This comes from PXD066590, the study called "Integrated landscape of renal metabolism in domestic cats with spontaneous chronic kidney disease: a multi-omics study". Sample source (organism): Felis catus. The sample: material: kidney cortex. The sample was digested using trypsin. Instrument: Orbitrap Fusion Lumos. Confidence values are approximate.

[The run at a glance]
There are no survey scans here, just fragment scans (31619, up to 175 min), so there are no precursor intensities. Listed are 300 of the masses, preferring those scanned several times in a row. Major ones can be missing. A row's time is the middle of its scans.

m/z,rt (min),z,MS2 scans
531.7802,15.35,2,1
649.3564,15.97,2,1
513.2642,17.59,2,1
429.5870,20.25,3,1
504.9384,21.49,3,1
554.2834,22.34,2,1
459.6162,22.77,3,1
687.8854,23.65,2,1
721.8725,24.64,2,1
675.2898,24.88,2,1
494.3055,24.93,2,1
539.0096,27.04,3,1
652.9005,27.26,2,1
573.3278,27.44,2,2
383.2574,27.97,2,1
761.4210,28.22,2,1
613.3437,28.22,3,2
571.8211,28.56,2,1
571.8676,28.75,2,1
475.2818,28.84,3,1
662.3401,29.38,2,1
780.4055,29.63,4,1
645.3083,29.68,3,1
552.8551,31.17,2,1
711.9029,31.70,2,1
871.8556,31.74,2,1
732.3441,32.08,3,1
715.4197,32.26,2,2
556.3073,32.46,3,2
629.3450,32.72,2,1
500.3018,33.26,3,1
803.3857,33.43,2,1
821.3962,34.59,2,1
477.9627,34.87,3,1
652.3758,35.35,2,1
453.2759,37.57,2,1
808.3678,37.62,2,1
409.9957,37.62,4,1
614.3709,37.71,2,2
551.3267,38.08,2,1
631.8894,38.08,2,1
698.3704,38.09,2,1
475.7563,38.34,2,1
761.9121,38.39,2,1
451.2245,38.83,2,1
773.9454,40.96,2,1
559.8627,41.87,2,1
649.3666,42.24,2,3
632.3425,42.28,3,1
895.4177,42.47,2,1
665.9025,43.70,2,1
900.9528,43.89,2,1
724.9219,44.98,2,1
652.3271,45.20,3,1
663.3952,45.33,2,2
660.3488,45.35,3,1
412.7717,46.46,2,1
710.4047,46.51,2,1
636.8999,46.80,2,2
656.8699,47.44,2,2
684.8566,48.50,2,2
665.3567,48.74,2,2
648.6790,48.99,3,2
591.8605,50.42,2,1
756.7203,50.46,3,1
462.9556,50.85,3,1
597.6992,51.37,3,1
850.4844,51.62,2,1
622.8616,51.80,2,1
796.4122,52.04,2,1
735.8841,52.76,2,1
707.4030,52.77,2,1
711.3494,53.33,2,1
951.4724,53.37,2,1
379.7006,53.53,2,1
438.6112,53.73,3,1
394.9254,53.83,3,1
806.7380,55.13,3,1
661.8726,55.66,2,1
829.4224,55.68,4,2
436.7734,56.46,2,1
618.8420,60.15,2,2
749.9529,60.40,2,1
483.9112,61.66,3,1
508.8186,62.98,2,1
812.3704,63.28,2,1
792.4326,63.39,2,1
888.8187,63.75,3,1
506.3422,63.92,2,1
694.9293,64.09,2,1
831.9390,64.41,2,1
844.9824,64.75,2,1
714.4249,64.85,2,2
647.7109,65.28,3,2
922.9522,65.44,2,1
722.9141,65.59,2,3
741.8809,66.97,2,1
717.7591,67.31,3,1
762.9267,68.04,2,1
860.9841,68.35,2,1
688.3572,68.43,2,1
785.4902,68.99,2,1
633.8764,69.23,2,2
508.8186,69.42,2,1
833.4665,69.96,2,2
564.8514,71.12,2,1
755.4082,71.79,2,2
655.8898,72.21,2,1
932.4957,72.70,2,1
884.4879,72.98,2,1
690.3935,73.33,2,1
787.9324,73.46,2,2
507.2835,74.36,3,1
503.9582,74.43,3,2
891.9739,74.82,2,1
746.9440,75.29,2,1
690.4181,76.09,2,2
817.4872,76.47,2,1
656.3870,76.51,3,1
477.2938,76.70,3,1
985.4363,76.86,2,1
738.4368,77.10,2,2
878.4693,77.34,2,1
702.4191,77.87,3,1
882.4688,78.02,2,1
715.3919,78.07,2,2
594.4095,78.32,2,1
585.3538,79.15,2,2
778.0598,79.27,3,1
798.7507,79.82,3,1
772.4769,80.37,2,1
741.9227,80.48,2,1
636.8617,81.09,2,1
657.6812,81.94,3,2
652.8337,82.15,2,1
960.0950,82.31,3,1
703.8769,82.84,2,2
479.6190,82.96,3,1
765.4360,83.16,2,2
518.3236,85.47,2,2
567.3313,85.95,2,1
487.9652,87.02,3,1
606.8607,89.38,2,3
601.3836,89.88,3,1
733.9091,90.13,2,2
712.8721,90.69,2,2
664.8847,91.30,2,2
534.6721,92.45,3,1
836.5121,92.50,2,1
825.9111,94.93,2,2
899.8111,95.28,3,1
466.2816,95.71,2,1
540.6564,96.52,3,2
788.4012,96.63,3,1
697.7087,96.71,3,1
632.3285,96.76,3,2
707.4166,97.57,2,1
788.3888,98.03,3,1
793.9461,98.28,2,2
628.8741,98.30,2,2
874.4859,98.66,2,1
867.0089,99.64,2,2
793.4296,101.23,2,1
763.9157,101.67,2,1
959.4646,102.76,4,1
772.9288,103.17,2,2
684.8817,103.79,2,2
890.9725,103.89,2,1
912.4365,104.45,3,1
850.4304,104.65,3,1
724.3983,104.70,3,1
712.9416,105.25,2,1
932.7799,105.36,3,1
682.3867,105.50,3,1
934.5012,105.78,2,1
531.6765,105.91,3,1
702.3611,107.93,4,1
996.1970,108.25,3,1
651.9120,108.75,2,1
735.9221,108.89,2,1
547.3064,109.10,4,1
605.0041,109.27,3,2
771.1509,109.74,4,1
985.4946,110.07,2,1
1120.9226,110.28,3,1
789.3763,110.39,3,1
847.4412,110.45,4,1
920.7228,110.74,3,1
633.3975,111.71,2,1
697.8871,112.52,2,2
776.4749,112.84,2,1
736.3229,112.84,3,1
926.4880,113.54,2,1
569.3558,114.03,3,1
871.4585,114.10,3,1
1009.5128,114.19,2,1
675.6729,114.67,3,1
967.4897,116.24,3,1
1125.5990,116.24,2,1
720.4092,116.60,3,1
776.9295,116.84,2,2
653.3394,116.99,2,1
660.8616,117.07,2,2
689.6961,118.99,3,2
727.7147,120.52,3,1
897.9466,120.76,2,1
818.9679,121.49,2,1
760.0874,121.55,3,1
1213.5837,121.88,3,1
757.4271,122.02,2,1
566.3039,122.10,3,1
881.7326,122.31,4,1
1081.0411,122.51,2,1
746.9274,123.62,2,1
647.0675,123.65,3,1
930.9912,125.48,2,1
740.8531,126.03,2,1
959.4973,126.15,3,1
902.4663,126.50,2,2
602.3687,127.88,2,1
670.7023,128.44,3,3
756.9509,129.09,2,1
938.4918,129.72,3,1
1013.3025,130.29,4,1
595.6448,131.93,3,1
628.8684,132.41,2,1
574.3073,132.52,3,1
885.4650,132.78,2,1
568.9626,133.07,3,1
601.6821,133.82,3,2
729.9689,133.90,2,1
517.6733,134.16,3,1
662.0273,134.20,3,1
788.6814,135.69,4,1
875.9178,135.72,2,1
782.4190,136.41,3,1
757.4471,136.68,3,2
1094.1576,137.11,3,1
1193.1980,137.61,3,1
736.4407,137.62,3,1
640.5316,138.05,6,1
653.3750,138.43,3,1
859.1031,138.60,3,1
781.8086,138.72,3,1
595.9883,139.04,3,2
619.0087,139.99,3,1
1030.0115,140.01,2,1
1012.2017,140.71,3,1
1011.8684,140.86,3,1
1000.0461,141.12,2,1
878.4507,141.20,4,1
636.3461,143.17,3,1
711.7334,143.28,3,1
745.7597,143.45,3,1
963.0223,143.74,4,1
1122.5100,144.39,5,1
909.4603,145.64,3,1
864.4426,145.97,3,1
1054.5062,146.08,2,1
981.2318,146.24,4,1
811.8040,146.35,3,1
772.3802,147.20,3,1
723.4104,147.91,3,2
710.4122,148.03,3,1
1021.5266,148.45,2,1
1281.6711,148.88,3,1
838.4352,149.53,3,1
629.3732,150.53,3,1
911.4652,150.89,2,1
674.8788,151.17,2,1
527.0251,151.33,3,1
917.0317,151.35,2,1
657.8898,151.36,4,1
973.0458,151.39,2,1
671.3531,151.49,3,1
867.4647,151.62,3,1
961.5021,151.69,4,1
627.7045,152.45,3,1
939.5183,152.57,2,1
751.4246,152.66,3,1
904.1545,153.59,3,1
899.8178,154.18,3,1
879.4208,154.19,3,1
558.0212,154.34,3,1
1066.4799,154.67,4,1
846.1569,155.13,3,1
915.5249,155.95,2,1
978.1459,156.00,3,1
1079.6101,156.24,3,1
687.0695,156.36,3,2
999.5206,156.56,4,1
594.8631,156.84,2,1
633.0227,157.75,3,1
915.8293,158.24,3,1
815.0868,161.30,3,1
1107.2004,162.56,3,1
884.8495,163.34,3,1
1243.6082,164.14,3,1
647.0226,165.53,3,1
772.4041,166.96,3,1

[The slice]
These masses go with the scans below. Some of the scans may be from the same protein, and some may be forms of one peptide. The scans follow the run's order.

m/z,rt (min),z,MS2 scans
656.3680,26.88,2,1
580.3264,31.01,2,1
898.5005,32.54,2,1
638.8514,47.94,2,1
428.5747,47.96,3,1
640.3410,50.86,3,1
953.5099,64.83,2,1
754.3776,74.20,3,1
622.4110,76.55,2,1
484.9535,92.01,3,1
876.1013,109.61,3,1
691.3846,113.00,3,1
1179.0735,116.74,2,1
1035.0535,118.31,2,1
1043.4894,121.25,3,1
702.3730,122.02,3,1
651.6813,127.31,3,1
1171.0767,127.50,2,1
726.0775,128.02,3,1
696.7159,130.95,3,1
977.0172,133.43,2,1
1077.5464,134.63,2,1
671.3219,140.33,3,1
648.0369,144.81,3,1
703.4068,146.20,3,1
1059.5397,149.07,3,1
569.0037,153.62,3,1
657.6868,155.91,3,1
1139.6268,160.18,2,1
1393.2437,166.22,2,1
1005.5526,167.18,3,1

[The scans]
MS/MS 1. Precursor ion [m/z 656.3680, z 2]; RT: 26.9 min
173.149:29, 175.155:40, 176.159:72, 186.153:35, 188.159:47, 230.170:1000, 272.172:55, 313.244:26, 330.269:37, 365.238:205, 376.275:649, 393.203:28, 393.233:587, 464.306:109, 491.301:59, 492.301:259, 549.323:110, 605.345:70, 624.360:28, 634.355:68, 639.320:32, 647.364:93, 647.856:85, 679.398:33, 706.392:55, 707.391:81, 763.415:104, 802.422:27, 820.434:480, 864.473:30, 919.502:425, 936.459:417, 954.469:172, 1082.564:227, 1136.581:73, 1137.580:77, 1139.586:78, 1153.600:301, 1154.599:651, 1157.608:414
Peptide candidates:
1. [+229.1629]-YVGGTNDK[+229.1629]: almost certain, 99%
From: Heme-binding protein 1 (HEBP1, A0ABI7ZAY5)
Peak identities: 376.275 -> y(1) | 491.301 -> y(2) | 605.345 -> y(3) | 706.392 -> y(4) | 763.415 -> y(5) | 820.434 -> y(6) | 919.502 -> y(7) | 393.233 -> b(1) | 492.301 -> b(2) | 549.323 -> b(3) | 707.391 -> b(5) | 936.459 -> b(7) | 802.422 -> y(6)-H2O | 365.238 -> a(1) | 464.306 -> a(2) | 679.398 -> a(5) | 647.364 -> parent-H2O 2+ | 647.856 -> parent-NH3 2+ | 230.170 -> intact tag

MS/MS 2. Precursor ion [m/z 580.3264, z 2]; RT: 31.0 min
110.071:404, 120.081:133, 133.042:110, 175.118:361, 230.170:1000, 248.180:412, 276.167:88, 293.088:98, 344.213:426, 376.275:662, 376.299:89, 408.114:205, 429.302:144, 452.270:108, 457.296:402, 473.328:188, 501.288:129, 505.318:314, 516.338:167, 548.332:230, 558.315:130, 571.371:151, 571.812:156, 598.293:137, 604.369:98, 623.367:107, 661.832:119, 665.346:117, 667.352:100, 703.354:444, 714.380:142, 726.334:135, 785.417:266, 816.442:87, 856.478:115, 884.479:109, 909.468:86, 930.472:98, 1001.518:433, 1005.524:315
Peptide candidates:
1. [+229.1629]-NIPC[+57.0215]AVTR: almost certain, 99%
From: Complement component C6 (C6, A0ABI7YTL9)
Peak identities: 175.118 -> y(1) | 276.167 -> y(2) | 703.354 -> y(6) | 816.442 -> y(7) | 344.213 -> b(1) | 457.296 -> b(2) | 714.380 -> b(4) | 785.417 -> b(5) | 884.479 -> b(6) | 429.302 -> a(2) | 571.812 -> parent-NH3 2+ | 133.042 -> immonium C(cam) | 230.170 -> intact tag

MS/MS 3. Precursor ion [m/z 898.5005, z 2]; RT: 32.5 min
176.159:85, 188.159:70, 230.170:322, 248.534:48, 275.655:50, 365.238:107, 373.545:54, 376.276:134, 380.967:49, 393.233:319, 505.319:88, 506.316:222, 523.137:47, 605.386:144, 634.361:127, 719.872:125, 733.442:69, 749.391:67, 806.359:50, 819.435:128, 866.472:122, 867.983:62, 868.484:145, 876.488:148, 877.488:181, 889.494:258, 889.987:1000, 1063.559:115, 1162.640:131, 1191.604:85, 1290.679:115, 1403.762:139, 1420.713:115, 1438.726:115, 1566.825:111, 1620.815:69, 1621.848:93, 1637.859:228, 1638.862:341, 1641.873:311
Peptide candidates:
1. [+229.1629]-YLVQTGRDEEK[+229.1629]: almost certain, 99%
From: Iron-responsive element-binding protein 1 (ACO1, A0ABI7X6T6)
Peak identities: 376.276 -> y(1) | 505.319 -> y(2) | 634.361 -> y(3) | 749.391 -> y(4) | 1063.559 -> y(7) | 1191.604 -> y(8) | 1290.679 -> y(9) | 1403.762 -> y(10) | 393.233 -> b(1) | 506.316 -> b(2) | 605.386 -> b(3) | 733.442 -> b(4) | 1162.640 -> b(8) | 1420.713 -> b(10) | 365.238 -> a(1) | 889.494 -> parent-H2O 2+ | 889.987 -> parent-NH3 2+ | 230.170 -> intact tag

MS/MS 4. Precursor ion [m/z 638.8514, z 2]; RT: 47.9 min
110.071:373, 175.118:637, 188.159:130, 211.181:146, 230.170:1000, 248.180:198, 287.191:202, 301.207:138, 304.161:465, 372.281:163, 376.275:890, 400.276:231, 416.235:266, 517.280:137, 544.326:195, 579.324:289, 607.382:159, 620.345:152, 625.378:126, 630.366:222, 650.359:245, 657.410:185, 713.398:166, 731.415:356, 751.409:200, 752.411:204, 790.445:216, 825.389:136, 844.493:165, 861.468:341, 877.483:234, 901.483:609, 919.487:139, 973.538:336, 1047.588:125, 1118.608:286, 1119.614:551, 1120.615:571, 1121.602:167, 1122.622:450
Peptide candidates:
1. [+229.1629]-ADTLTLEER: almost certain, 99%
From: Septin-type G domain-containing protein (SEPTIN9, A0ABI8A2E8)
Peak identities: 175.118 -> y(1) | 304.161 -> y(2) | 861.468 -> y(7) | 301.207 -> b(1) | 416.235 -> b(2) | 517.280 -> b(3) | 630.366 -> b(4) | 731.415 -> b(5) | 844.493 -> b(6) | 973.538 -> b(7) | 713.398 -> b(5)-H2O | 230.170 -> intact tag
Probably co-isolated: [+229.1629]-GISGIEDK[+229.1629] (2+), giving 376.275 -> y(1) | 400.276 -> b(2) | 544.326 -> b(4) | 620.345 -> y(3) | 657.410 -> b(5) | 790.445 -> y(5) | 877.483 -> y(6) | 901.483 -> b(7)

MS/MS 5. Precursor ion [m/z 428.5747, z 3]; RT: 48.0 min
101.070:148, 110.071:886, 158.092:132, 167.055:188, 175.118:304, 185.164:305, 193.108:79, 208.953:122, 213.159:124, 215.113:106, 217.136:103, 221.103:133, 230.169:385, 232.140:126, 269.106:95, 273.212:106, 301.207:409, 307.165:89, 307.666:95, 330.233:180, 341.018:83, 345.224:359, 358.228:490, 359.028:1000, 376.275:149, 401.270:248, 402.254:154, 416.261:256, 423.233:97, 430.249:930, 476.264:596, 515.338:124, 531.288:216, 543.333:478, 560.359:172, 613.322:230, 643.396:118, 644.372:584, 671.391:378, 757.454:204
Peptide candidates:
1. [+229.1629]-AELQHMLGR: almost certain, 99%
From: sphingomyelin phosphodiesterase (SMPD2, A0ABI7VWU4)
Peak identities: 175.118 -> y(1) | 232.140 -> y(2) | 345.224 -> y(3) | 476.264 -> y(4) | 613.322 -> y(5) | 307.165 -> y(5) 2+ | 301.207 -> b(1) | 430.249 -> b(2) | 543.333 -> b(3) | 671.391 -> b(4) | 158.092 -> y(1)-NH3 | 215.113 -> y(2)-NH3 | 273.212 -> a(1) | 402.254 -> a(2) | 515.338 -> a(3) | 643.396 -> a(4) | 269.106 -> internal HM | 101.070 -> immonium Q | 110.071 -> immonium H | 230.169 -> intact tag

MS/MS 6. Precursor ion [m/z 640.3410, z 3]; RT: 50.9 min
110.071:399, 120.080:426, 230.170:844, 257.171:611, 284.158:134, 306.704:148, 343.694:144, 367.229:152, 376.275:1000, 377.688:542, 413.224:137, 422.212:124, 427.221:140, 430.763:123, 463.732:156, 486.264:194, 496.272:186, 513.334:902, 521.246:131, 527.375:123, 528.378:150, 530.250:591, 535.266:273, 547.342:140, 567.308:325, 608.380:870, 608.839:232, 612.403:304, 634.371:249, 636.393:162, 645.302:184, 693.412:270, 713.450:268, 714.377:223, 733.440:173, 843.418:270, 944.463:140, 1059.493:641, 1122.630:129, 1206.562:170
Peptide candidates:
1. [+229.1629]-HEAFETDFTVHK[+229.1629]: almost certain, 99%
From: Spectrin alpha, non-erythrocytic 1 (SPTAN1, A0ABI8AFX9)
Peak identities: 376.275 -> y(1) | 513.334 -> y(2) | 257.171 -> y(2) 2+ | 612.403 -> y(3) | 306.704 -> y(3) 2+ | 713.450 -> y(4) | 430.763 -> y(5) 2+ | 367.229 -> b(1) | 496.272 -> b(2) | 567.308 -> b(3) | 284.158 -> b(3) 2+ | 714.377 -> b(4) | 843.418 -> b(5) | 422.212 -> b(5) 2+ | 944.463 -> b(6) | 1059.493 -> b(7) | 530.250 -> b(7) 2+ | 1206.562 -> b(8) | 463.732 -> b(6)-H2O 2+ | 521.246 -> b(7)-H2O 2+ | 645.302 -> b(9)-H2O 2+ | 110.071 -> immonium H | 120.080 -> immonium F | 230.170 -> intact tag

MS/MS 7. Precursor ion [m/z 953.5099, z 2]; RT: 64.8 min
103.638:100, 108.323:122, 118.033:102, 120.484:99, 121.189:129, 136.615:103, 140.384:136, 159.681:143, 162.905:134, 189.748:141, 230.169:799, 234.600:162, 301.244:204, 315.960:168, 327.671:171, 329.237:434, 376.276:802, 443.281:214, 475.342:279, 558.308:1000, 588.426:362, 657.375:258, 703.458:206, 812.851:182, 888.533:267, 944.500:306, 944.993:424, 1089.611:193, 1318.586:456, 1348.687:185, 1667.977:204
Peptide candidates:
1. [+229.1629]-VNDVC[+57.0215]SNGQDLVK[+229.1629]: almost certain, 99%
From: Spectrin alpha, non-erythrocytic 1 (SPTAN1, A0ABI8AFX9)
Peak identities: 376.276 -> y(1) | 475.342 -> y(2) | 588.426 -> y(3) | 703.458 -> y(4) | 888.533 -> y(6) | 1089.611 -> y(8) | 329.237 -> b(1) | 443.281 -> b(2) | 558.308 -> b(3) | 657.375 -> b(4) | 1318.586 -> b(10) | 301.244 -> a(1) | 944.500 -> parent-H2O 2+ | 944.993 -> parent-NH3 2+ | 230.169 -> intact tag

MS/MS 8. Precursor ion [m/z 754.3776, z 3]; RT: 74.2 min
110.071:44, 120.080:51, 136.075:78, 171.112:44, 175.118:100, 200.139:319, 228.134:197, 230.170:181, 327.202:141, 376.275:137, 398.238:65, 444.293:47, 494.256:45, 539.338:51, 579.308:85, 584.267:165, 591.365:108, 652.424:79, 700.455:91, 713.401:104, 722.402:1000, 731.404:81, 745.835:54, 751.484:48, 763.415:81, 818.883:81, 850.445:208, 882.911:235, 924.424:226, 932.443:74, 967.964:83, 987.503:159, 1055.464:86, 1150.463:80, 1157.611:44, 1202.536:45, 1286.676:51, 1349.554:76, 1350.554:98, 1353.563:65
Peptide candidates:
1. NIVAVGAGFC[+57.0215]DGLHSGDNTK[+229.1629]: almost certain, 99%
From: Glycerol-3-phosphate dehydrogenase [NAD(+)] (GPD1L, A0ABI7WYZ4)
Peak identities: 376.275 -> y(1) | 591.365 -> y(3) | 763.415 -> y(5) | 850.445 -> y(6) | 987.503 -> y(7) | 494.256 -> y(7) 2+ | 1157.611 -> y(9) | 579.308 -> y(9) 2+ | 818.883 -> y(13) 2+ | 882.911 -> y(15) 2+ | 932.443 -> y(16) 2+ | 967.964 -> y(17) 2+ | 228.134 -> b(2) | 327.202 -> b(3) | 398.238 -> b(4) | 200.139 -> a(2) | 171.112 -> internal VA | 110.071 -> immonium H | 120.080 -> immonium F | 230.170 -> intact tag

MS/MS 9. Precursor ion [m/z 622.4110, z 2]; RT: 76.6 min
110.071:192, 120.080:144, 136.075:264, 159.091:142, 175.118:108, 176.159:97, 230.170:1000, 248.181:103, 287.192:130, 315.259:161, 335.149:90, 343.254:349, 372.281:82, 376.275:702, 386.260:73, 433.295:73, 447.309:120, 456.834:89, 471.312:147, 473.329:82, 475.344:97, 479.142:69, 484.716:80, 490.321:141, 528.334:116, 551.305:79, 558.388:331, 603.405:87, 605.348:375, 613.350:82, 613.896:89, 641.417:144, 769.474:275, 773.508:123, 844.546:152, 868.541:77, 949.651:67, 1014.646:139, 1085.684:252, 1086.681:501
Peptide candidates:
1. [+229.1629]-GLAGLQVK[+229.1629]: almost certain, 99%
From: DUF4097 domain-containing protein (FAM185A, A0ABI7Y056)
Peak identities: 376.275 -> y(1) | 475.344 -> y(2) | 603.405 -> y(3) | 773.508 -> y(5) | 844.546 -> y(6) | 287.192 -> b(1) | 471.312 -> b(3) | 528.334 -> b(4) | 641.417 -> b(5) | 769.474 -> b(6) | 868.541 -> b(7) | 372.281 -> a(2) | 613.896 -> parent-NH3 2+ | 230.170 -> intact tag

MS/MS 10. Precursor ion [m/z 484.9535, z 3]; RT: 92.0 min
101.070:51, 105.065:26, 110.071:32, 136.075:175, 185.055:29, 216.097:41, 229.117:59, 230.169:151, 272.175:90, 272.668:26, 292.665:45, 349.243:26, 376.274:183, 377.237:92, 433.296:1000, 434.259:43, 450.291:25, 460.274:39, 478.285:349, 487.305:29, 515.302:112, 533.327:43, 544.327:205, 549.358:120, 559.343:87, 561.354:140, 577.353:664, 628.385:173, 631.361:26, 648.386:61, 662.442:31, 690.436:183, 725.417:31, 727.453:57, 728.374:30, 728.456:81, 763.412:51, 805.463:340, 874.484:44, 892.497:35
Peptide candidates:
1. [+229.1629]-FTVLDSQGK[+229.1629]: almost certain, 99%
From: UDP-glucose glycoprotein glucosyltransferase 1 (UGGT1, A0ABI7YAP5)
Peak identities: 376.274 -> y(1) | 433.296 -> y(2) | 561.354 -> y(3) | 648.386 -> y(4) | 763.412 -> y(5) | 377.237 -> b(1) | 478.285 -> b(2) | 577.353 -> b(3) | 690.436 -> b(4) | 805.463 -> b(5) | 892.497 -> b(6) | 544.327 -> y(3)-NH3 | 272.668 -> y(3)-NH3 2+ | 631.361 -> y(4)-NH3 | 460.274 -> b(2)-H2O | 559.343 -> b(3)-H2O | 874.484 -> b(6)-H2O | 349.243 -> a(1) | 450.291 -> a(2) | 549.358 -> a(3) | 662.442 -> a(4) | 216.097 -> internal SQ | 229.117 -> internal LD | 101.070 -> immonium Q | 230.169 -> intact tag

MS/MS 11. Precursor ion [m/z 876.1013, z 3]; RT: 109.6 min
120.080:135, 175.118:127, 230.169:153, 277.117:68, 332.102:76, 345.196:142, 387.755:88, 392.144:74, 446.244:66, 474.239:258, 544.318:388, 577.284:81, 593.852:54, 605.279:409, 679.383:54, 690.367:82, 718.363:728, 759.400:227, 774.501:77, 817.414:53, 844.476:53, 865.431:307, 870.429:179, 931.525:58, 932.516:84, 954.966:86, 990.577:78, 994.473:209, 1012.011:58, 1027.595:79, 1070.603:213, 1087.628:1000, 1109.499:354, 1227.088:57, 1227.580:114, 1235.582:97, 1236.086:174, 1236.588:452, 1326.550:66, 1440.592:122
Peptide candidates:
1. [+229.1629]-DEMIFEDC[+57.0215]GNVPSEIK[+229.1629]ER: almost certain, 99%
From: Sodium/potassium-transporting ATPase subunit beta (ATP1B1, A0ABI7W9M3)
Peak identities: 175.118 -> y(1) | 774.501 -> y(4) | 387.755 -> y(4) 2+ | 990.577 -> y(6) | 1087.628 -> y(7) | 544.318 -> y(7) 2+ | 593.852 -> y(8) 2+ | 679.383 -> y(10) 2+ | 759.400 -> y(11) 2+ | 954.966 -> y(14) 2+ | 345.196 -> b(1) | 474.239 -> b(2) | 605.279 -> b(3) | 718.363 -> b(4) | 865.431 -> b(5) | 994.473 -> b(6) | 1109.499 -> b(7) | 1326.550 -> b(9) | 1440.592 -> b(10) | 1070.603 -> y(7)-NH3 | 446.244 -> a(2) | 577.284 -> a(3) | 690.367 -> a(4) | 870.429 -> parent-NH3 3+ | 277.117 -> internal FE | 332.102 -> internal C[+57.0215]GN | 392.144 -> internal FED | 120.080 -> immonium F | 230.169 -> intact tag

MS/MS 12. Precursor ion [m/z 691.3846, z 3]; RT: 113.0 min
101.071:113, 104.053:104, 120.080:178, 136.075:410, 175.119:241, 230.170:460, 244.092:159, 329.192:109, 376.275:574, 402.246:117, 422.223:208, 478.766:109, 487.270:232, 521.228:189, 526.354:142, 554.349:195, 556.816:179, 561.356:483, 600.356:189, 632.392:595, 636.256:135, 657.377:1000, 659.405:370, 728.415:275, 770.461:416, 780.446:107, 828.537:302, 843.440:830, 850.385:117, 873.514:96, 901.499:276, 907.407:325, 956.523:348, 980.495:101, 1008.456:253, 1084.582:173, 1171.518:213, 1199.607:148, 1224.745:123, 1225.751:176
Peptide candidates:
1. [+229.1629]-EQLQDLQDQIAGQK[+229.1629]: almost certain, 99%
From: Golgin subfamily A member 5 (GOLGA5, A0ABI7XKZ9)
Peak identities: 376.275 -> y(1) | 561.356 -> y(3) | 632.392 -> y(4) | 487.270 -> b(2) | 600.356 -> b(3) | 728.415 -> b(4) | 843.440 -> b(5) | 956.523 -> b(6) | 1084.582 -> b(7) | 1199.607 -> b(8) | 101.071 -> immonium Q | 230.170 -> intact tag

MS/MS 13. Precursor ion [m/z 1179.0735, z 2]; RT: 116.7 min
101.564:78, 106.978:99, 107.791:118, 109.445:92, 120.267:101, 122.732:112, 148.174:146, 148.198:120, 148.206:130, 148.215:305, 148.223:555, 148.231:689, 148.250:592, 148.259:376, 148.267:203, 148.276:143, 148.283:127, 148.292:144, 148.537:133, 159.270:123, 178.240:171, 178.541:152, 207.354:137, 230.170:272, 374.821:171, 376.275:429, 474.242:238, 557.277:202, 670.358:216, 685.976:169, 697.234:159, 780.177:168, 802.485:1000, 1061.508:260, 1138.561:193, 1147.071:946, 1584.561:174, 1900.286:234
Peptide candidates:
1. [+229.1629]-DEM[+15.9949]IFEDC[+57.0215]GNVPSEIK[+229.1629]: about even, 60%
From: Sodium/potassium-transporting ATPase subunit beta (ATP1B1, A0ABI7W9M3), if the peptide is right
Peak identities: 376.275 -> y(1) | 802.485 -> y(5) | 474.242 -> b(2) | 557.277 -> b(3)-CH4SO | 670.358 -> b(4)-CH4SO | 1147.071 -> parent-CH4SO 2+ | 230.170 -> intact tag

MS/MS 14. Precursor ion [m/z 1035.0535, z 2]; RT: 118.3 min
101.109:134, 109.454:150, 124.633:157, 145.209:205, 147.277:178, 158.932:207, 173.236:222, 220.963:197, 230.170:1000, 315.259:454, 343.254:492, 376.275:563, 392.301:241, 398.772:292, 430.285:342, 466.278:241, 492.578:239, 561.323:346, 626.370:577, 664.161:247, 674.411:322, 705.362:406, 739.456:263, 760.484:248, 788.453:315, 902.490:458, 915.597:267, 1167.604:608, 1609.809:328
Peptide candidates:
1. [+229.1629]-ISMINNPSEDISYK[+229.1629]: almost certain, 99%
From: UDP-glucose glycoprotein glucosyltransferase 1 (UGGT1, A0ABI7YAP5)
Peak identities: 376.275 -> y(1) | 626.370 -> y(3) | 739.456 -> y(4) | 1167.604 -> y(8) | 343.254 -> b(1) | 430.285 -> b(2) | 561.323 -> b(3) | 674.411 -> b(4) | 788.453 -> b(5) | 902.490 -> b(6) | 315.259 -> a(1) | 230.170 -> intact tag

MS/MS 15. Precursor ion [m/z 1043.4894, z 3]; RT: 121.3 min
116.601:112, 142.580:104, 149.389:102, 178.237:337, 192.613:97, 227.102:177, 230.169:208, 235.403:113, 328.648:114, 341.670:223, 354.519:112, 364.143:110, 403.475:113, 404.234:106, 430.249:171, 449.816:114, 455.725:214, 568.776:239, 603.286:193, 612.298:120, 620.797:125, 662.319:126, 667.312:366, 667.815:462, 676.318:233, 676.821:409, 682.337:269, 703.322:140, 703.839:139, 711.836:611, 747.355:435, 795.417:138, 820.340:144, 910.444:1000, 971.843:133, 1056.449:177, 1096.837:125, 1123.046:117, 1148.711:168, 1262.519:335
Peptide candidates:
1. [+229.1629]-EAHDLDPESQAALFLGQQEGDRSEEQ: highly likely, 90%
From: sphingomyelin phosphodiesterase (SMPD2, A0ABI7VWU4)
Peak identities: 820.340 -> y(7) | 1262.519 -> y(11) | 430.249 -> b(2) | 682.337 -> b(4) | 341.670 -> b(4) 2+ | 795.417 -> b(5) | 910.444 -> b(6) | 455.725 -> b(6) 2+ | 568.776 -> b(8) 2+ | 676.318 -> b(10) 2+ | 711.836 -> b(11) 2+ | 747.355 -> b(12) 2+ | 603.286 -> b(9)-H2O 2+ | 667.312 -> b(10)-H2O 2+ | 703.322 -> b(11)-NH3 2+ | 227.102 -> internal PE | 230.169 -> intact tag | 667.815 -> b(10)-H2O 2+ M+1

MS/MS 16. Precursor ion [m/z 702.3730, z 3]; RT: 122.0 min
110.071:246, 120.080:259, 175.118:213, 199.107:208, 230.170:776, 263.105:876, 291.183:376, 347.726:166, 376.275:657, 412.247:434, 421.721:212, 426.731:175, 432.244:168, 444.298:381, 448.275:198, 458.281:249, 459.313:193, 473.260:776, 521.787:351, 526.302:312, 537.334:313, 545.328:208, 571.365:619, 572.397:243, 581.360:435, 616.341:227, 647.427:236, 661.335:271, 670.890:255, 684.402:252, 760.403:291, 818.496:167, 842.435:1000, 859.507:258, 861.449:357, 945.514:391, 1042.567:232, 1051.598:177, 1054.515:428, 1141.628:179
Peptide candidates:
1. [+229.1629]-TLHLELDPDPEGDLGVR: almost certain, 99%
From: Single Ig and TIR domain containing (SIGIRR, A0ABI7W4B1)
Peak identities: 175.118 -> y(1) | 616.341 -> y(6) | 842.435 -> y(8) | 421.721 -> y(8) 2+ | 1054.515 -> y(10) | 444.298 -> b(2) | 581.360 -> b(3) | 291.183 -> b(3) 2+ | 347.726 -> b(4) 2+ | 412.247 -> b(5) 2+ | 1051.598 -> b(7) | 526.302 -> b(7) 2+ | 110.071 -> immonium H | 230.170 -> intact tag

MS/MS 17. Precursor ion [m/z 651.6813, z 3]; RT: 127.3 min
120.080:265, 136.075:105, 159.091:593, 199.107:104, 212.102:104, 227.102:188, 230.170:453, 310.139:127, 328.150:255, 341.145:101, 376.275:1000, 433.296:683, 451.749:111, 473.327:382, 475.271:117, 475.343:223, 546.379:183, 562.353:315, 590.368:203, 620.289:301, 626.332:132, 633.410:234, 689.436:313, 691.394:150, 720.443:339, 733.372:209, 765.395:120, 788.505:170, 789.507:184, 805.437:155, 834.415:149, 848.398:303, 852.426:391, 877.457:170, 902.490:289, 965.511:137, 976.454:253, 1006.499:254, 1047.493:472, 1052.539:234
Peptide candidates:
1. [+229.1629]-C[+57.0215]TELDQAWSSLGK[+229.1629]: highly likely, 90%
From: Spectrin alpha, non-erythrocytic 1 (SPTAN1, A0ABI8AFX9)
Peak identities: 376.275 -> y(1) | 433.296 -> y(2) | 546.379 -> y(3) | 633.410 -> y(4) | 720.443 -> y(5) | 620.289 -> b(3) | 733.372 -> b(4) | 848.398 -> b(5) | 976.454 -> b(6) | 1047.493 -> b(7) | 159.091 -> immonium W | 230.170 -> intact tag

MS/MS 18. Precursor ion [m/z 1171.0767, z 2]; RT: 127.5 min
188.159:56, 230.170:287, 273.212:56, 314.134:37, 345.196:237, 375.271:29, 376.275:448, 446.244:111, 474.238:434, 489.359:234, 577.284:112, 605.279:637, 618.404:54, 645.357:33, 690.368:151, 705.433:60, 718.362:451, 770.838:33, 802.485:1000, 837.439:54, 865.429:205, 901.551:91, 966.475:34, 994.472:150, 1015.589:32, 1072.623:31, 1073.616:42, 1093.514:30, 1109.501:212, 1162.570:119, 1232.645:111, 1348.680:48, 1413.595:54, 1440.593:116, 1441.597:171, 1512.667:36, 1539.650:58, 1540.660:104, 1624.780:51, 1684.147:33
Relative to scan 11, this peptide measures about 285.14 Da lighter. The peaks in common include that scan's b(1), b(2), b(3), b(4), b(5), b(6), b(7) and b(10). Moved by the same mass: that scan's y(4) to 489.359 (y(2) here), y(6) to 705.433 (y(4) here), y(7) to 802.485 (y(5) here).
Peptide candidates:
1. [+229.1629]-DEMIFEDC[+57.0215]GNVPSEIK[+229.1629]: almost certain, 99%
From: Sodium/potassium-transporting ATPase subunit beta (ATP1B1, A0ABI7W9M3)
Peak identities: 376.275 -> y(1) | 489.359 -> y(2) | 618.404 -> y(3) | 705.433 -> y(4) | 802.485 -> y(5) | 901.551 -> y(6) | 1015.589 -> y(7) | 1072.623 -> y(8) | 1232.645 -> y(9) | 345.196 -> b(1) | 474.238 -> b(2) | 605.279 -> b(3) | 718.362 -> b(4) | 865.429 -> b(5) | 994.472 -> b(6) | 1109.501 -> b(7) | 1440.593 -> b(10) | 1539.650 -> b(11) | 446.244 -> a(2) | 577.284 -> a(3) | 690.368 -> a(4) | 837.439 -> a(5) | 966.475 -> a(6) | 1162.570 -> parent-NH3 2+ | 314.134 -> internal PSE | 230.170 -> intact tag | 1441.597 -> b(10) M+1 | 1540.660 -> b(11) M+1

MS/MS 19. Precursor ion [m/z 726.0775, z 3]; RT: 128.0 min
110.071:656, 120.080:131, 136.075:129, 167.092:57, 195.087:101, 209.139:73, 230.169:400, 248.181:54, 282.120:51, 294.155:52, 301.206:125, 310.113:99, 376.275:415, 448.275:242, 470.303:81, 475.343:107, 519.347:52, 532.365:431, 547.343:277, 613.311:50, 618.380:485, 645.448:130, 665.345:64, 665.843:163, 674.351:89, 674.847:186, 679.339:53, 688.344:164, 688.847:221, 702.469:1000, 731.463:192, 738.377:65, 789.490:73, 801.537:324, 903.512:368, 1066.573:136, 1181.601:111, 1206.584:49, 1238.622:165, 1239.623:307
Peptide candidates: unidentified

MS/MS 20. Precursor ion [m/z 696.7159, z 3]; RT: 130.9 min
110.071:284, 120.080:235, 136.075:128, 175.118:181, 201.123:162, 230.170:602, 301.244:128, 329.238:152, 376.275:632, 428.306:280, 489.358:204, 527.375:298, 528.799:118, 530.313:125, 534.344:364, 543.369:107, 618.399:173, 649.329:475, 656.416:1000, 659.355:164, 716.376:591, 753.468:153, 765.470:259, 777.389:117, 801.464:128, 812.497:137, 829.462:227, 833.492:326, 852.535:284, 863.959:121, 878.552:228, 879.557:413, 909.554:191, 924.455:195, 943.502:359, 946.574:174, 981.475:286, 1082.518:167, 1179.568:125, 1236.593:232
Peptide candidates:
1. [+229.1629]-VVVEPVGPTGFQPETFR: almost certain, 99%
From: Large ribosomal subunit protein mL37 (MRPL37, A0ABI7YJP6)
Peak identities: 175.118 -> y(1) | 649.329 -> y(5) | 777.389 -> y(6) | 924.455 -> y(7) | 981.475 -> y(8) | 1082.518 -> y(9) | 1179.568 -> y(10) | 1236.593 -> y(11) | 329.238 -> b(1) | 428.306 -> b(2) | 527.375 -> b(3) | 656.416 -> b(4) | 753.468 -> b(5) | 852.535 -> b(6) | 909.554 -> b(7) | 301.244 -> a(1) | 120.080 -> immonium F | 230.170 -> intact tag

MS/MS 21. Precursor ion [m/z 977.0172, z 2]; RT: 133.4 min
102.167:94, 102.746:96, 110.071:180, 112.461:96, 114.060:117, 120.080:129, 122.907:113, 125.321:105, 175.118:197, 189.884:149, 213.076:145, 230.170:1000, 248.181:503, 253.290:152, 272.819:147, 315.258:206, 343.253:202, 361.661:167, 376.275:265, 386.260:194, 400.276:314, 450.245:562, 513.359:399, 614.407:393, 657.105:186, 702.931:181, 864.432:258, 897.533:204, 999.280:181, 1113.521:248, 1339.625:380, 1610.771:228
Peptide candidates:
1. [+229.1629]-LGITPEGQSYLDQFR: almost certain, 99%
From: WASH complex subunit 4 (WASHC4, A0ABI7ZMX8)
Peak identities: 175.118 -> y(1) | 450.245 -> y(3) | 1113.521 -> y(9) | 1339.625 -> y(11) | 1610.771 -> y(14) | 343.253 -> b(1) | 400.276 -> b(2) | 513.359 -> b(3) | 614.407 -> b(4) | 315.258 -> a(1) | 120.080 -> immonium F | 230.170 -> intact tag

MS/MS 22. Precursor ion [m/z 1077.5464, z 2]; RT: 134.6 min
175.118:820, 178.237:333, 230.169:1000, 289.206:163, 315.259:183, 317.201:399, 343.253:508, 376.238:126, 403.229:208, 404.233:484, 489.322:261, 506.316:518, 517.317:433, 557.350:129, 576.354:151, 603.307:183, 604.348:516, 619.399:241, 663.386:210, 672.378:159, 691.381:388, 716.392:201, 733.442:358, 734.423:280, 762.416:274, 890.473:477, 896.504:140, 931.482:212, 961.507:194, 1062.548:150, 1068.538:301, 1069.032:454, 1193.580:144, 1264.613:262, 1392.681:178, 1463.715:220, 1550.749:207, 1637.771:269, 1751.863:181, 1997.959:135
Peptide candidates:
1. [+229.1629]-SSLSSAQADFSQLAELDR: almost certain, 98%
From: Spectrin alpha, non-erythrocytic 1 (SPTAN1, A0ABI8AFX9)
Peak identities: 175.118 -> y(1) | 403.229 -> y(3) | 603.307 -> y(5) | 716.392 -> y(6) | 931.482 -> y(8) | 1193.580 -> y(10) | 1264.613 -> y(11) | 1392.681 -> y(12) | 1463.715 -> y(13) | 1550.749 -> y(14) | 1637.771 -> y(15) | 317.201 -> b(1) | 404.233 -> b(2) | 517.317 -> b(3) | 604.348 -> b(4) | 691.381 -> b(5) | 762.416 -> b(6) | 890.473 -> b(7) | 961.507 -> b(8) | 1751.863 -> b(15) | 289.206 -> a(1) | 376.238 -> a(2) | 489.322 -> a(3) | 576.354 -> a(4) | 663.386 -> a(5) | 734.423 -> a(6) | 1068.538 -> parent-H2O 2+ | 1069.032 -> parent-NH3 2+ | 230.169 -> intact tag

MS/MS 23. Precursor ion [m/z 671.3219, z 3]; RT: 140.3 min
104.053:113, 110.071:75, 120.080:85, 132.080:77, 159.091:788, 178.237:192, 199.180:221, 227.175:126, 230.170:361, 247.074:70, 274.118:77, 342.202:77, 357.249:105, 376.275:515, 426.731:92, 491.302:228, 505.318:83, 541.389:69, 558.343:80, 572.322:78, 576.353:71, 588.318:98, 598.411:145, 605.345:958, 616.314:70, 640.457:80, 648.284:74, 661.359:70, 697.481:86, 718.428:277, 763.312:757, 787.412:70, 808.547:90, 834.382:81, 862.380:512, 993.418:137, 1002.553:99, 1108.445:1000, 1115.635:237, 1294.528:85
Peptide candidates:
1. [+229.1629]-EC[+57.0215]EDVMDWINDK[+229.1629]: almost certain, 99%
From: Spectrin alpha, non-erythrocytic 1 (SPTAN1, A0ABI8AFX9)
Peak identities: 376.275 -> y(1) | 491.302 -> y(2) | 605.345 -> y(3) | 718.428 -> y(4) | 648.284 -> b(3) | 763.312 -> b(4) | 862.380 -> b(5) | 993.418 -> b(6) | 1108.445 -> b(7) | 1294.528 -> b(8) | 588.318 -> y(3)-NH3 | 616.314 -> y(8)-H2O 2+ | 834.382 -> a(5) | 247.074 -> internal MD | 104.053 -> immonium M | 159.091 -> immonium W | 230.170 -> intact tag

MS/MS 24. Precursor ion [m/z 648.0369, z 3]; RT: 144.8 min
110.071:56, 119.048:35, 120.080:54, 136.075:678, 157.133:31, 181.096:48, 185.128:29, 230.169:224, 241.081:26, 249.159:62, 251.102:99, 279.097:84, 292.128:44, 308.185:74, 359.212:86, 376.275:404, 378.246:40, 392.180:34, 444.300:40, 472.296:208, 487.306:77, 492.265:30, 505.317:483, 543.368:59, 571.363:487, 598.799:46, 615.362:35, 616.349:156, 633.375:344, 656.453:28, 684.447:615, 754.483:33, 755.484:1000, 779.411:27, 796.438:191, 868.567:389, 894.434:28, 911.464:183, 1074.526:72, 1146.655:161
Peptide candidates:
1. [+229.1629]-ELVLALYDYQEK[+229.1629]: almost certain, 99%
From: Spectrin alpha, non-erythrocytic 1 (SPTAN1, A0ABI8AFX9)
Peak identities: 376.275 -> y(1) | 505.317 -> y(2) | 633.375 -> y(3) | 796.438 -> y(4) | 911.464 -> y(5) | 1074.526 -> y(6) | 359.212 -> b(1) | 472.296 -> b(2) | 571.363 -> b(3) | 684.447 -> b(4) | 755.484 -> b(5) | 868.567 -> b(6) | 1146.655 -> b(8) | 487.306 -> y(2)-H2O | 615.362 -> y(3)-H2O | 616.349 -> y(3)-NH3 | 308.185 -> y(3)-H2O 2+ | 779.411 -> y(4)-NH3 | 894.434 -> y(5)-NH3 | 444.300 -> a(2) | 543.368 -> a(3) | 656.453 -> a(4) | 157.133 -> internal LA-CO | 185.128 -> internal LA | 251.102 -> internal YD-CO | 279.097 -> internal YD | 292.128 -> internal YQ | 392.180 -> internal LYD | 136.075 -> immonium Y | 230.169 -> intact tag

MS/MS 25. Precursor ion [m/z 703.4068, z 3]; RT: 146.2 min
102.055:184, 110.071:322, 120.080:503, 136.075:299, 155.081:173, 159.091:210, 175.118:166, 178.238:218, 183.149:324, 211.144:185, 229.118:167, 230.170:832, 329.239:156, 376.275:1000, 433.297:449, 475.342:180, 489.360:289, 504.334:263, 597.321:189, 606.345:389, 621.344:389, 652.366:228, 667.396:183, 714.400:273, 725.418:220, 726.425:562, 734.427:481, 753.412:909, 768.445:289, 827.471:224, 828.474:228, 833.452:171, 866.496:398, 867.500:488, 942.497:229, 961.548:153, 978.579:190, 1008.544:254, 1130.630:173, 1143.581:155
Peptide candidates:
1. [+229.1629]-VYEIPGLEPITYAGK[+229.1629]: almost certain, 99%
From: Large ribosomal subunit protein mL37 (MRPL37, A0ABI7YJP6)
Peak identities: 376.275 -> y(1) | 433.297 -> y(2) | 504.334 -> y(3) | 667.396 -> y(4) | 768.445 -> y(5) | 978.579 -> y(7) | 329.239 -> b(1) | 621.344 -> b(3) | 734.427 -> b(4) | 1130.630 -> b(8) | 961.548 -> y(7)-NH3 | 102.055 -> immonium E | 136.075 -> immonium Y | 230.170 -> intact tag

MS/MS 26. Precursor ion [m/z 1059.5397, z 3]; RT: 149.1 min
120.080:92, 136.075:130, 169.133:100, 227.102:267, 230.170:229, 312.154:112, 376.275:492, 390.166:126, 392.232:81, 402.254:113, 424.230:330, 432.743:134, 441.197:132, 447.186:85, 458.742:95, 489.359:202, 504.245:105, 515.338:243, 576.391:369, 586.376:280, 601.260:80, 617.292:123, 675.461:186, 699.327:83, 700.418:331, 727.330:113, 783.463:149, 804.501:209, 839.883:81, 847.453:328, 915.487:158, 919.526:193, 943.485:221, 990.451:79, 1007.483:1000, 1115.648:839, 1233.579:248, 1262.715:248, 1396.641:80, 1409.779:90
Peptide candidates:
1. [+229.1629]-ATIANM[+15.9949]C[+57.0215]PEYGATAAFFPVDEVSIK[+229.1629]: almost certain, 99%
From: Iron-responsive element-binding protein 1 (ACO1, A0ABI7X6T6)
Peak identities: 376.275 -> y(1) | 489.359 -> y(2) | 576.391 -> y(3) | 675.461 -> y(4) | 804.501 -> y(5) | 919.526 -> y(6) | 1115.648 -> y(8) | 1262.715 -> y(9) | 1409.779 -> y(10) | 402.254 -> b(2) | 515.338 -> b(3) | 586.376 -> b(4) | 700.418 -> b(5) | 847.453 -> b(6) | 1007.483 -> b(7) | 1233.579 -> b(9) | 1396.641 -> b(10) | 943.485 -> b(7)-CH4SO | 990.451 -> b(7)-NH3 | 227.102 -> internal PE | 312.154 -> internal PVD | 390.166 -> internal PEY | 441.197 -> internal PVDE | 447.186 -> internal PEYG | 120.080 -> immonium F | 136.075 -> immonium Y | 230.170 -> intact tag

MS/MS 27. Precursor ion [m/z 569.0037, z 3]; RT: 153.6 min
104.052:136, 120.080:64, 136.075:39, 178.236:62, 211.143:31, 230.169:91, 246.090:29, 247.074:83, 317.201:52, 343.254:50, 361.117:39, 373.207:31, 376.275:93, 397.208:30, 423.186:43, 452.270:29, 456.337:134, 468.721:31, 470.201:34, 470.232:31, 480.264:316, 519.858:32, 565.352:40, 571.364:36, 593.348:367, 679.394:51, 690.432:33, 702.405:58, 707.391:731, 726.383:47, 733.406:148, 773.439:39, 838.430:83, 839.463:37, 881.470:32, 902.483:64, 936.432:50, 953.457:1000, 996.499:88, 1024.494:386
Peptide candidates:
1. [+229.1629]-LDLMAEISNLK[+229.1629]: highly likely, 85%
From: SAM domain-containing protein (PPFIBP1, A0ABI7XI43)
Peak identities: 376.275 -> y(1) | 690.432 -> y(4) | 343.254 -> b(1) | 571.364 -> b(3) | 702.405 -> b(4) | 773.439 -> b(5) | 902.483 -> b(6) | 104.052 -> immonium M | 230.169 -> intact tag

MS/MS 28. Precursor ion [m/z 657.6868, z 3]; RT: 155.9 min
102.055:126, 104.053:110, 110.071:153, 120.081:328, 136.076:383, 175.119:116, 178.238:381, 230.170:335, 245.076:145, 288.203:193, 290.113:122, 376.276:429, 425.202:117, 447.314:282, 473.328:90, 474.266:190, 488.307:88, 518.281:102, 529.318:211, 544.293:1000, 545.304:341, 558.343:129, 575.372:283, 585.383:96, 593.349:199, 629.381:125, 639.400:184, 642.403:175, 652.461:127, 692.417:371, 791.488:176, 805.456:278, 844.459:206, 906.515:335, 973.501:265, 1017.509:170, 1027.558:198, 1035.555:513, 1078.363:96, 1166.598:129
Peptide candidates:
1. [+229.1629]-VYTVVDEMFLAGEIR: almost certain, 99%
From: AP complex subunit sigma (AP2S1, A0ABI8AFR8)
Peak identities: 175.119 -> y(1) | 288.203 -> y(2) | 474.266 -> y(4) | 545.304 -> y(5) | 805.456 -> y(7) | 593.349 -> b(3) | 692.417 -> b(4) | 791.488 -> b(5) | 906.515 -> b(6) | 1035.555 -> b(7) | 1166.598 -> b(8) | 102.055 -> immonium E | 104.053 -> immonium M | 120.081 -> immonium F | 136.076 -> immonium Y | 230.170 -> intact tag

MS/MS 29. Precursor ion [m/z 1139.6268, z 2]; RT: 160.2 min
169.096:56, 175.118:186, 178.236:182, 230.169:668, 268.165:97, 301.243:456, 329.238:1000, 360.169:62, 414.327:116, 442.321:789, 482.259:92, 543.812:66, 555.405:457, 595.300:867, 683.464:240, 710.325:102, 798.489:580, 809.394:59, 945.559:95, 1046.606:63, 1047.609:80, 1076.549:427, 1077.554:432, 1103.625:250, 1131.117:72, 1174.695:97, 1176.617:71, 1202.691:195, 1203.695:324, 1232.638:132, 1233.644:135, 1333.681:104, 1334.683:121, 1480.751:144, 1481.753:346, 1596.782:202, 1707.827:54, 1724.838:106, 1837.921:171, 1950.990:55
Peptide candidates:
1. [+229.1629]-VILQDFTGVPAVVDFAAMR: almost certain, 99%
From: Iron-responsive element-binding protein 1 (ACO1, A0ABI7X6T6)
Peak identities: 175.118 -> y(1) | 595.300 -> y(5) | 710.325 -> y(6) | 809.394 -> y(7) | 1076.549 -> y(10) | 1232.638 -> y(12) | 1333.681 -> y(13) | 1480.751 -> y(14) | 329.238 -> b(1) | 442.321 -> b(2) | 555.405 -> b(3) | 683.464 -> b(4) | 798.489 -> b(5) | 945.559 -> b(6) | 1046.606 -> b(7) | 1103.625 -> b(8) | 1202.691 -> b(9) | 360.169 -> y(3)-NH3 | 301.243 -> a(1) | 414.327 -> a(2) | 1174.695 -> a(9) | 1131.117 -> parent-NH3 2+ | 169.096 -> internal PA | 268.165 -> internal VPA | 482.259 -> internal PAVVD | 230.169 -> intact tag | 1047.609 -> b(7) M+1 | 1077.554 -> y(10) M+1 | 1233.644 -> y(12) M+1 | 1334.683 -> y(13) M+1

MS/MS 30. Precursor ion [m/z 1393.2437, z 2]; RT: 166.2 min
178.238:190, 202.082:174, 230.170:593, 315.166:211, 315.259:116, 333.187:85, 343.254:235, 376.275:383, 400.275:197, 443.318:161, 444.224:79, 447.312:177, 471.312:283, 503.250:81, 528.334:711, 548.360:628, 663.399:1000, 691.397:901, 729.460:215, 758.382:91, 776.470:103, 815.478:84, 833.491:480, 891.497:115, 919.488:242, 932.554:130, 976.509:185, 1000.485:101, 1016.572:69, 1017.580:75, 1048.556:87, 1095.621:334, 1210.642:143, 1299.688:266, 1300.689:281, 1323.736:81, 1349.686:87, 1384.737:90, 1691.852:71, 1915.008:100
Peptide candidates:
1. SNLVGMGVIPLEYLPGETADILGLTGR: highly likely, 90%
From: Iron-responsive element-binding protein 1 (ACO1, A0ABI7X6T6)
Peak identities: 333.187 -> y(3) | 729.460 -> y(7) | 1016.572 -> y(10) | 1299.688 -> y(13) | 1915.008 -> y(18) | 202.082 -> b(2) | 315.166 -> b(3) | 758.382 -> b(8) | 1210.642 -> b(12) | 1384.737 -> parent-NH3 2+ | 1017.580 -> y(10) M+1 | 1300.689 -> y(13) M+1

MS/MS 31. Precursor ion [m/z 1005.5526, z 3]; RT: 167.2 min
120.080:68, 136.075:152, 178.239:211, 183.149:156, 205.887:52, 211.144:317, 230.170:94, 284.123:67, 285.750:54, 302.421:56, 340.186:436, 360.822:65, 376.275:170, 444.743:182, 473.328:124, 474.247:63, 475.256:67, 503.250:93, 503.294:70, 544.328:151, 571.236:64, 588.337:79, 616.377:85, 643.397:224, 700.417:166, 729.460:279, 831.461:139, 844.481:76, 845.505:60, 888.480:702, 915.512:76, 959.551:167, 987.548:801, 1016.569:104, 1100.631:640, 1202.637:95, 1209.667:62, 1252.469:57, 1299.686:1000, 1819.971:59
Relative to scan 30, this peptide measures about 229.16 Da heavier. Shared peaks include that scan's y(7), y(10) and y(13). Shifted by that mass: scan 30's b(3) to 544.328, b(8) to 987.548.
Peptide candidates:
1. [+229.1629]-SNLVGMGVIPLEYLPGETADILGLTGR: almost certain, 99%
From: Iron-responsive element-binding protein 1 (ACO1, A0ABI7X6T6)
Peak identities: 503.294 -> y(5) | 616.377 -> y(6) | 729.460 -> y(7) | 844.481 -> y(8) | 1016.569 -> y(10) | 1202.637 -> y(12) | 1299.686 -> y(13) | 544.328 -> b(3) | 643.397 -> b(4) | 700.417 -> b(5) | 831.461 -> b(6) | 888.480 -> b(7) | 987.548 -> b(8) | 1100.631 -> b(9) | 959.551 -> a(8) | 183.149 -> internal IP-CO | 211.144 -> internal IP | 284.123 -> internal PGE | 340.186 -> internal PLE | 503.250 -> internal PLEY | 571.236 -> internal PGETAD | 136.075 -> immonium Y | 230.170 -> intact tag

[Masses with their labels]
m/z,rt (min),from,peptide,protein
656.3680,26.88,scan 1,[+229.1629]-YVGGTNDK[+229.1629],HEBP1
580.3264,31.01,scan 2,[+229.1629]-NIPC[+57.0215]AVTR,Complement component C6 (A0ABI7YTL9)
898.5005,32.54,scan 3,[+229.1629]-YLVQTGRDEEK[+229.1629],ACO1
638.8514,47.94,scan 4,[+229.1629]-ADTLTLEER,SEPTIN9
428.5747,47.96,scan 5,[+229.1629]-AELQHMLGR,SMPD2
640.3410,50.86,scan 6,[+229.1629]-HEAFETDFTVHK[+229.1629],SPTAN1
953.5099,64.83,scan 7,[+229.1629]-VNDVC[+57.0215]SNGQDLVK[+229.1629],SPTAN1
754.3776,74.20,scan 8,NIVAVGAGFC[+57.0215]DGLHSGDNTK[+229.1629],GPD1L
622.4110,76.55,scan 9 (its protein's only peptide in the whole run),[+229.1629]-GLAGLQVK[+229.1629],FAM185A (rests on one peptide)
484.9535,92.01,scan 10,[+229.1629]-FTVLDSQGK[+229.1629],UGGT1
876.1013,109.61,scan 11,[+229.1629]-DEMIFEDC[+57.0215]GNVPSEIK[+229.1629]ER,ATP1B1
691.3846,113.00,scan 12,[+229.1629]-EQLQDLQDQIAGQK[+229.1629],GOLGA5
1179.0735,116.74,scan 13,[+229.1629]-DEM[+15.9949]IFEDC[+57.0215]GNVPSEIK[+229.1629] (uncertain),"ATP1B1, if the peptide is right"
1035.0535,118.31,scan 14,[+229.1629]-ISMINNPSEDISYK[+229.1629],UGGT1
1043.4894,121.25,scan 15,[+229.1629]-EAHDLDPESQAALFLGQQEGDRSEEQ,SMPD2
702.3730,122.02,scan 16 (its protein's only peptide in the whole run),[+229.1629]-TLHLELDPDPEGDLGVR,SIGIRR (rests on one peptide)
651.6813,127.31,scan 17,[+229.1629]-C[+57.0215]TELDQAWSSLGK[+229.1629],SPTAN1
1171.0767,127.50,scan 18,[+229.1629]-DEMIFEDC[+57.0215]GNVPSEIK[+229.1629],ATP1B1
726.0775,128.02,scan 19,unassigned,-
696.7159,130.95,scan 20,[+229.1629]-VVVEPVGPTGFQPETFR,MRPL37
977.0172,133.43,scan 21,[+229.1629]-LGITPEGQSYLDQFR,WASHC4
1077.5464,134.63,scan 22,[+229.1629]-SSLSSAQADFSQLAELDR,SPTAN1
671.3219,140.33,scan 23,[+229.1629]-EC[+57.0215]EDVMDWINDK[+229.1629],SPTAN1
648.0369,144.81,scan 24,[+229.1629]-ELVLALYDYQEK[+229.1629],SPTAN1
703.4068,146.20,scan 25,[+229.1629]-VYEIPGLEPITYAGK[+229.1629],MRPL37
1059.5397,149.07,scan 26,[+229.1629]-ATIANM[+15.9949]C[+57.0215]PEYGATAAFFPVDEVSIK[+229.1629],ACO1
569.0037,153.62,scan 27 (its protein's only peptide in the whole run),[+229.1629]-LDLMAEISNLK[+229.1629],PPFIBP1 (rests on one peptide)
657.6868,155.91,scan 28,[+229.1629]-VYTVVDEMFLAGEIR,AP2S1
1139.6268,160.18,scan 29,[+229.1629]-VILQDFTGVPAVVDFAAMR,ACO1
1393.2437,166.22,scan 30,SNLVGMGVIPLEYLPGETADILGLTGR,ACO1
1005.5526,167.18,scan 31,[+229.1629]-SNLVGMGVIPLEYLPGETADILGLTGR,ACO1

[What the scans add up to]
- Scans 3, 26, 29, 30 and 31: 4 peptides of Iron-responsive element-binding protein 1 (ACO1, A0ABI7X6T6). These scans cover residues 83-101, 294-329 and 839-865 of its 922 residues.
- Scans 5 and 15: 2 peptides of sphingomyelin phosphodiesterase (SMPD2, A0ABI7VWU4). These scans cover residues 431-439 and 442-467 of its 467 residues.
- Scans 6, 7, 17, 22, 23 and 24: 6 peptides of Spectrin alpha, non-erythrocytic 1 (SPTAN1, A0ABI8AFX9). These scans cover residues 157-168, 970-981, 1314-1326, 1912-1923, 1926-1938 and 2138-2155 of its 2472 residues.
- Scans 10 and 14: 2 peptides of UDP-glucose glycoprotein glucosyltransferase 1 (UGGT1, A0ABI7YAP5). These scans cover residues 723-731 and 793-806 of its 1556 residues.
- Scans 11 and 18: 2 peptides of Sodium/potassium-transporting ATPase subunit beta (ATP1B1, A0ABI7W9M3). These scans cover residues 119-136 of its 303 residues. Scan 13 may belong here too.
- Scans 20 and 25: 2 peptides of Large ribosomal subunit protein mL37 (MRPL37, A0ABI7YJP6). These scans cover residues 49-63 and 396-412 of its 423 residues.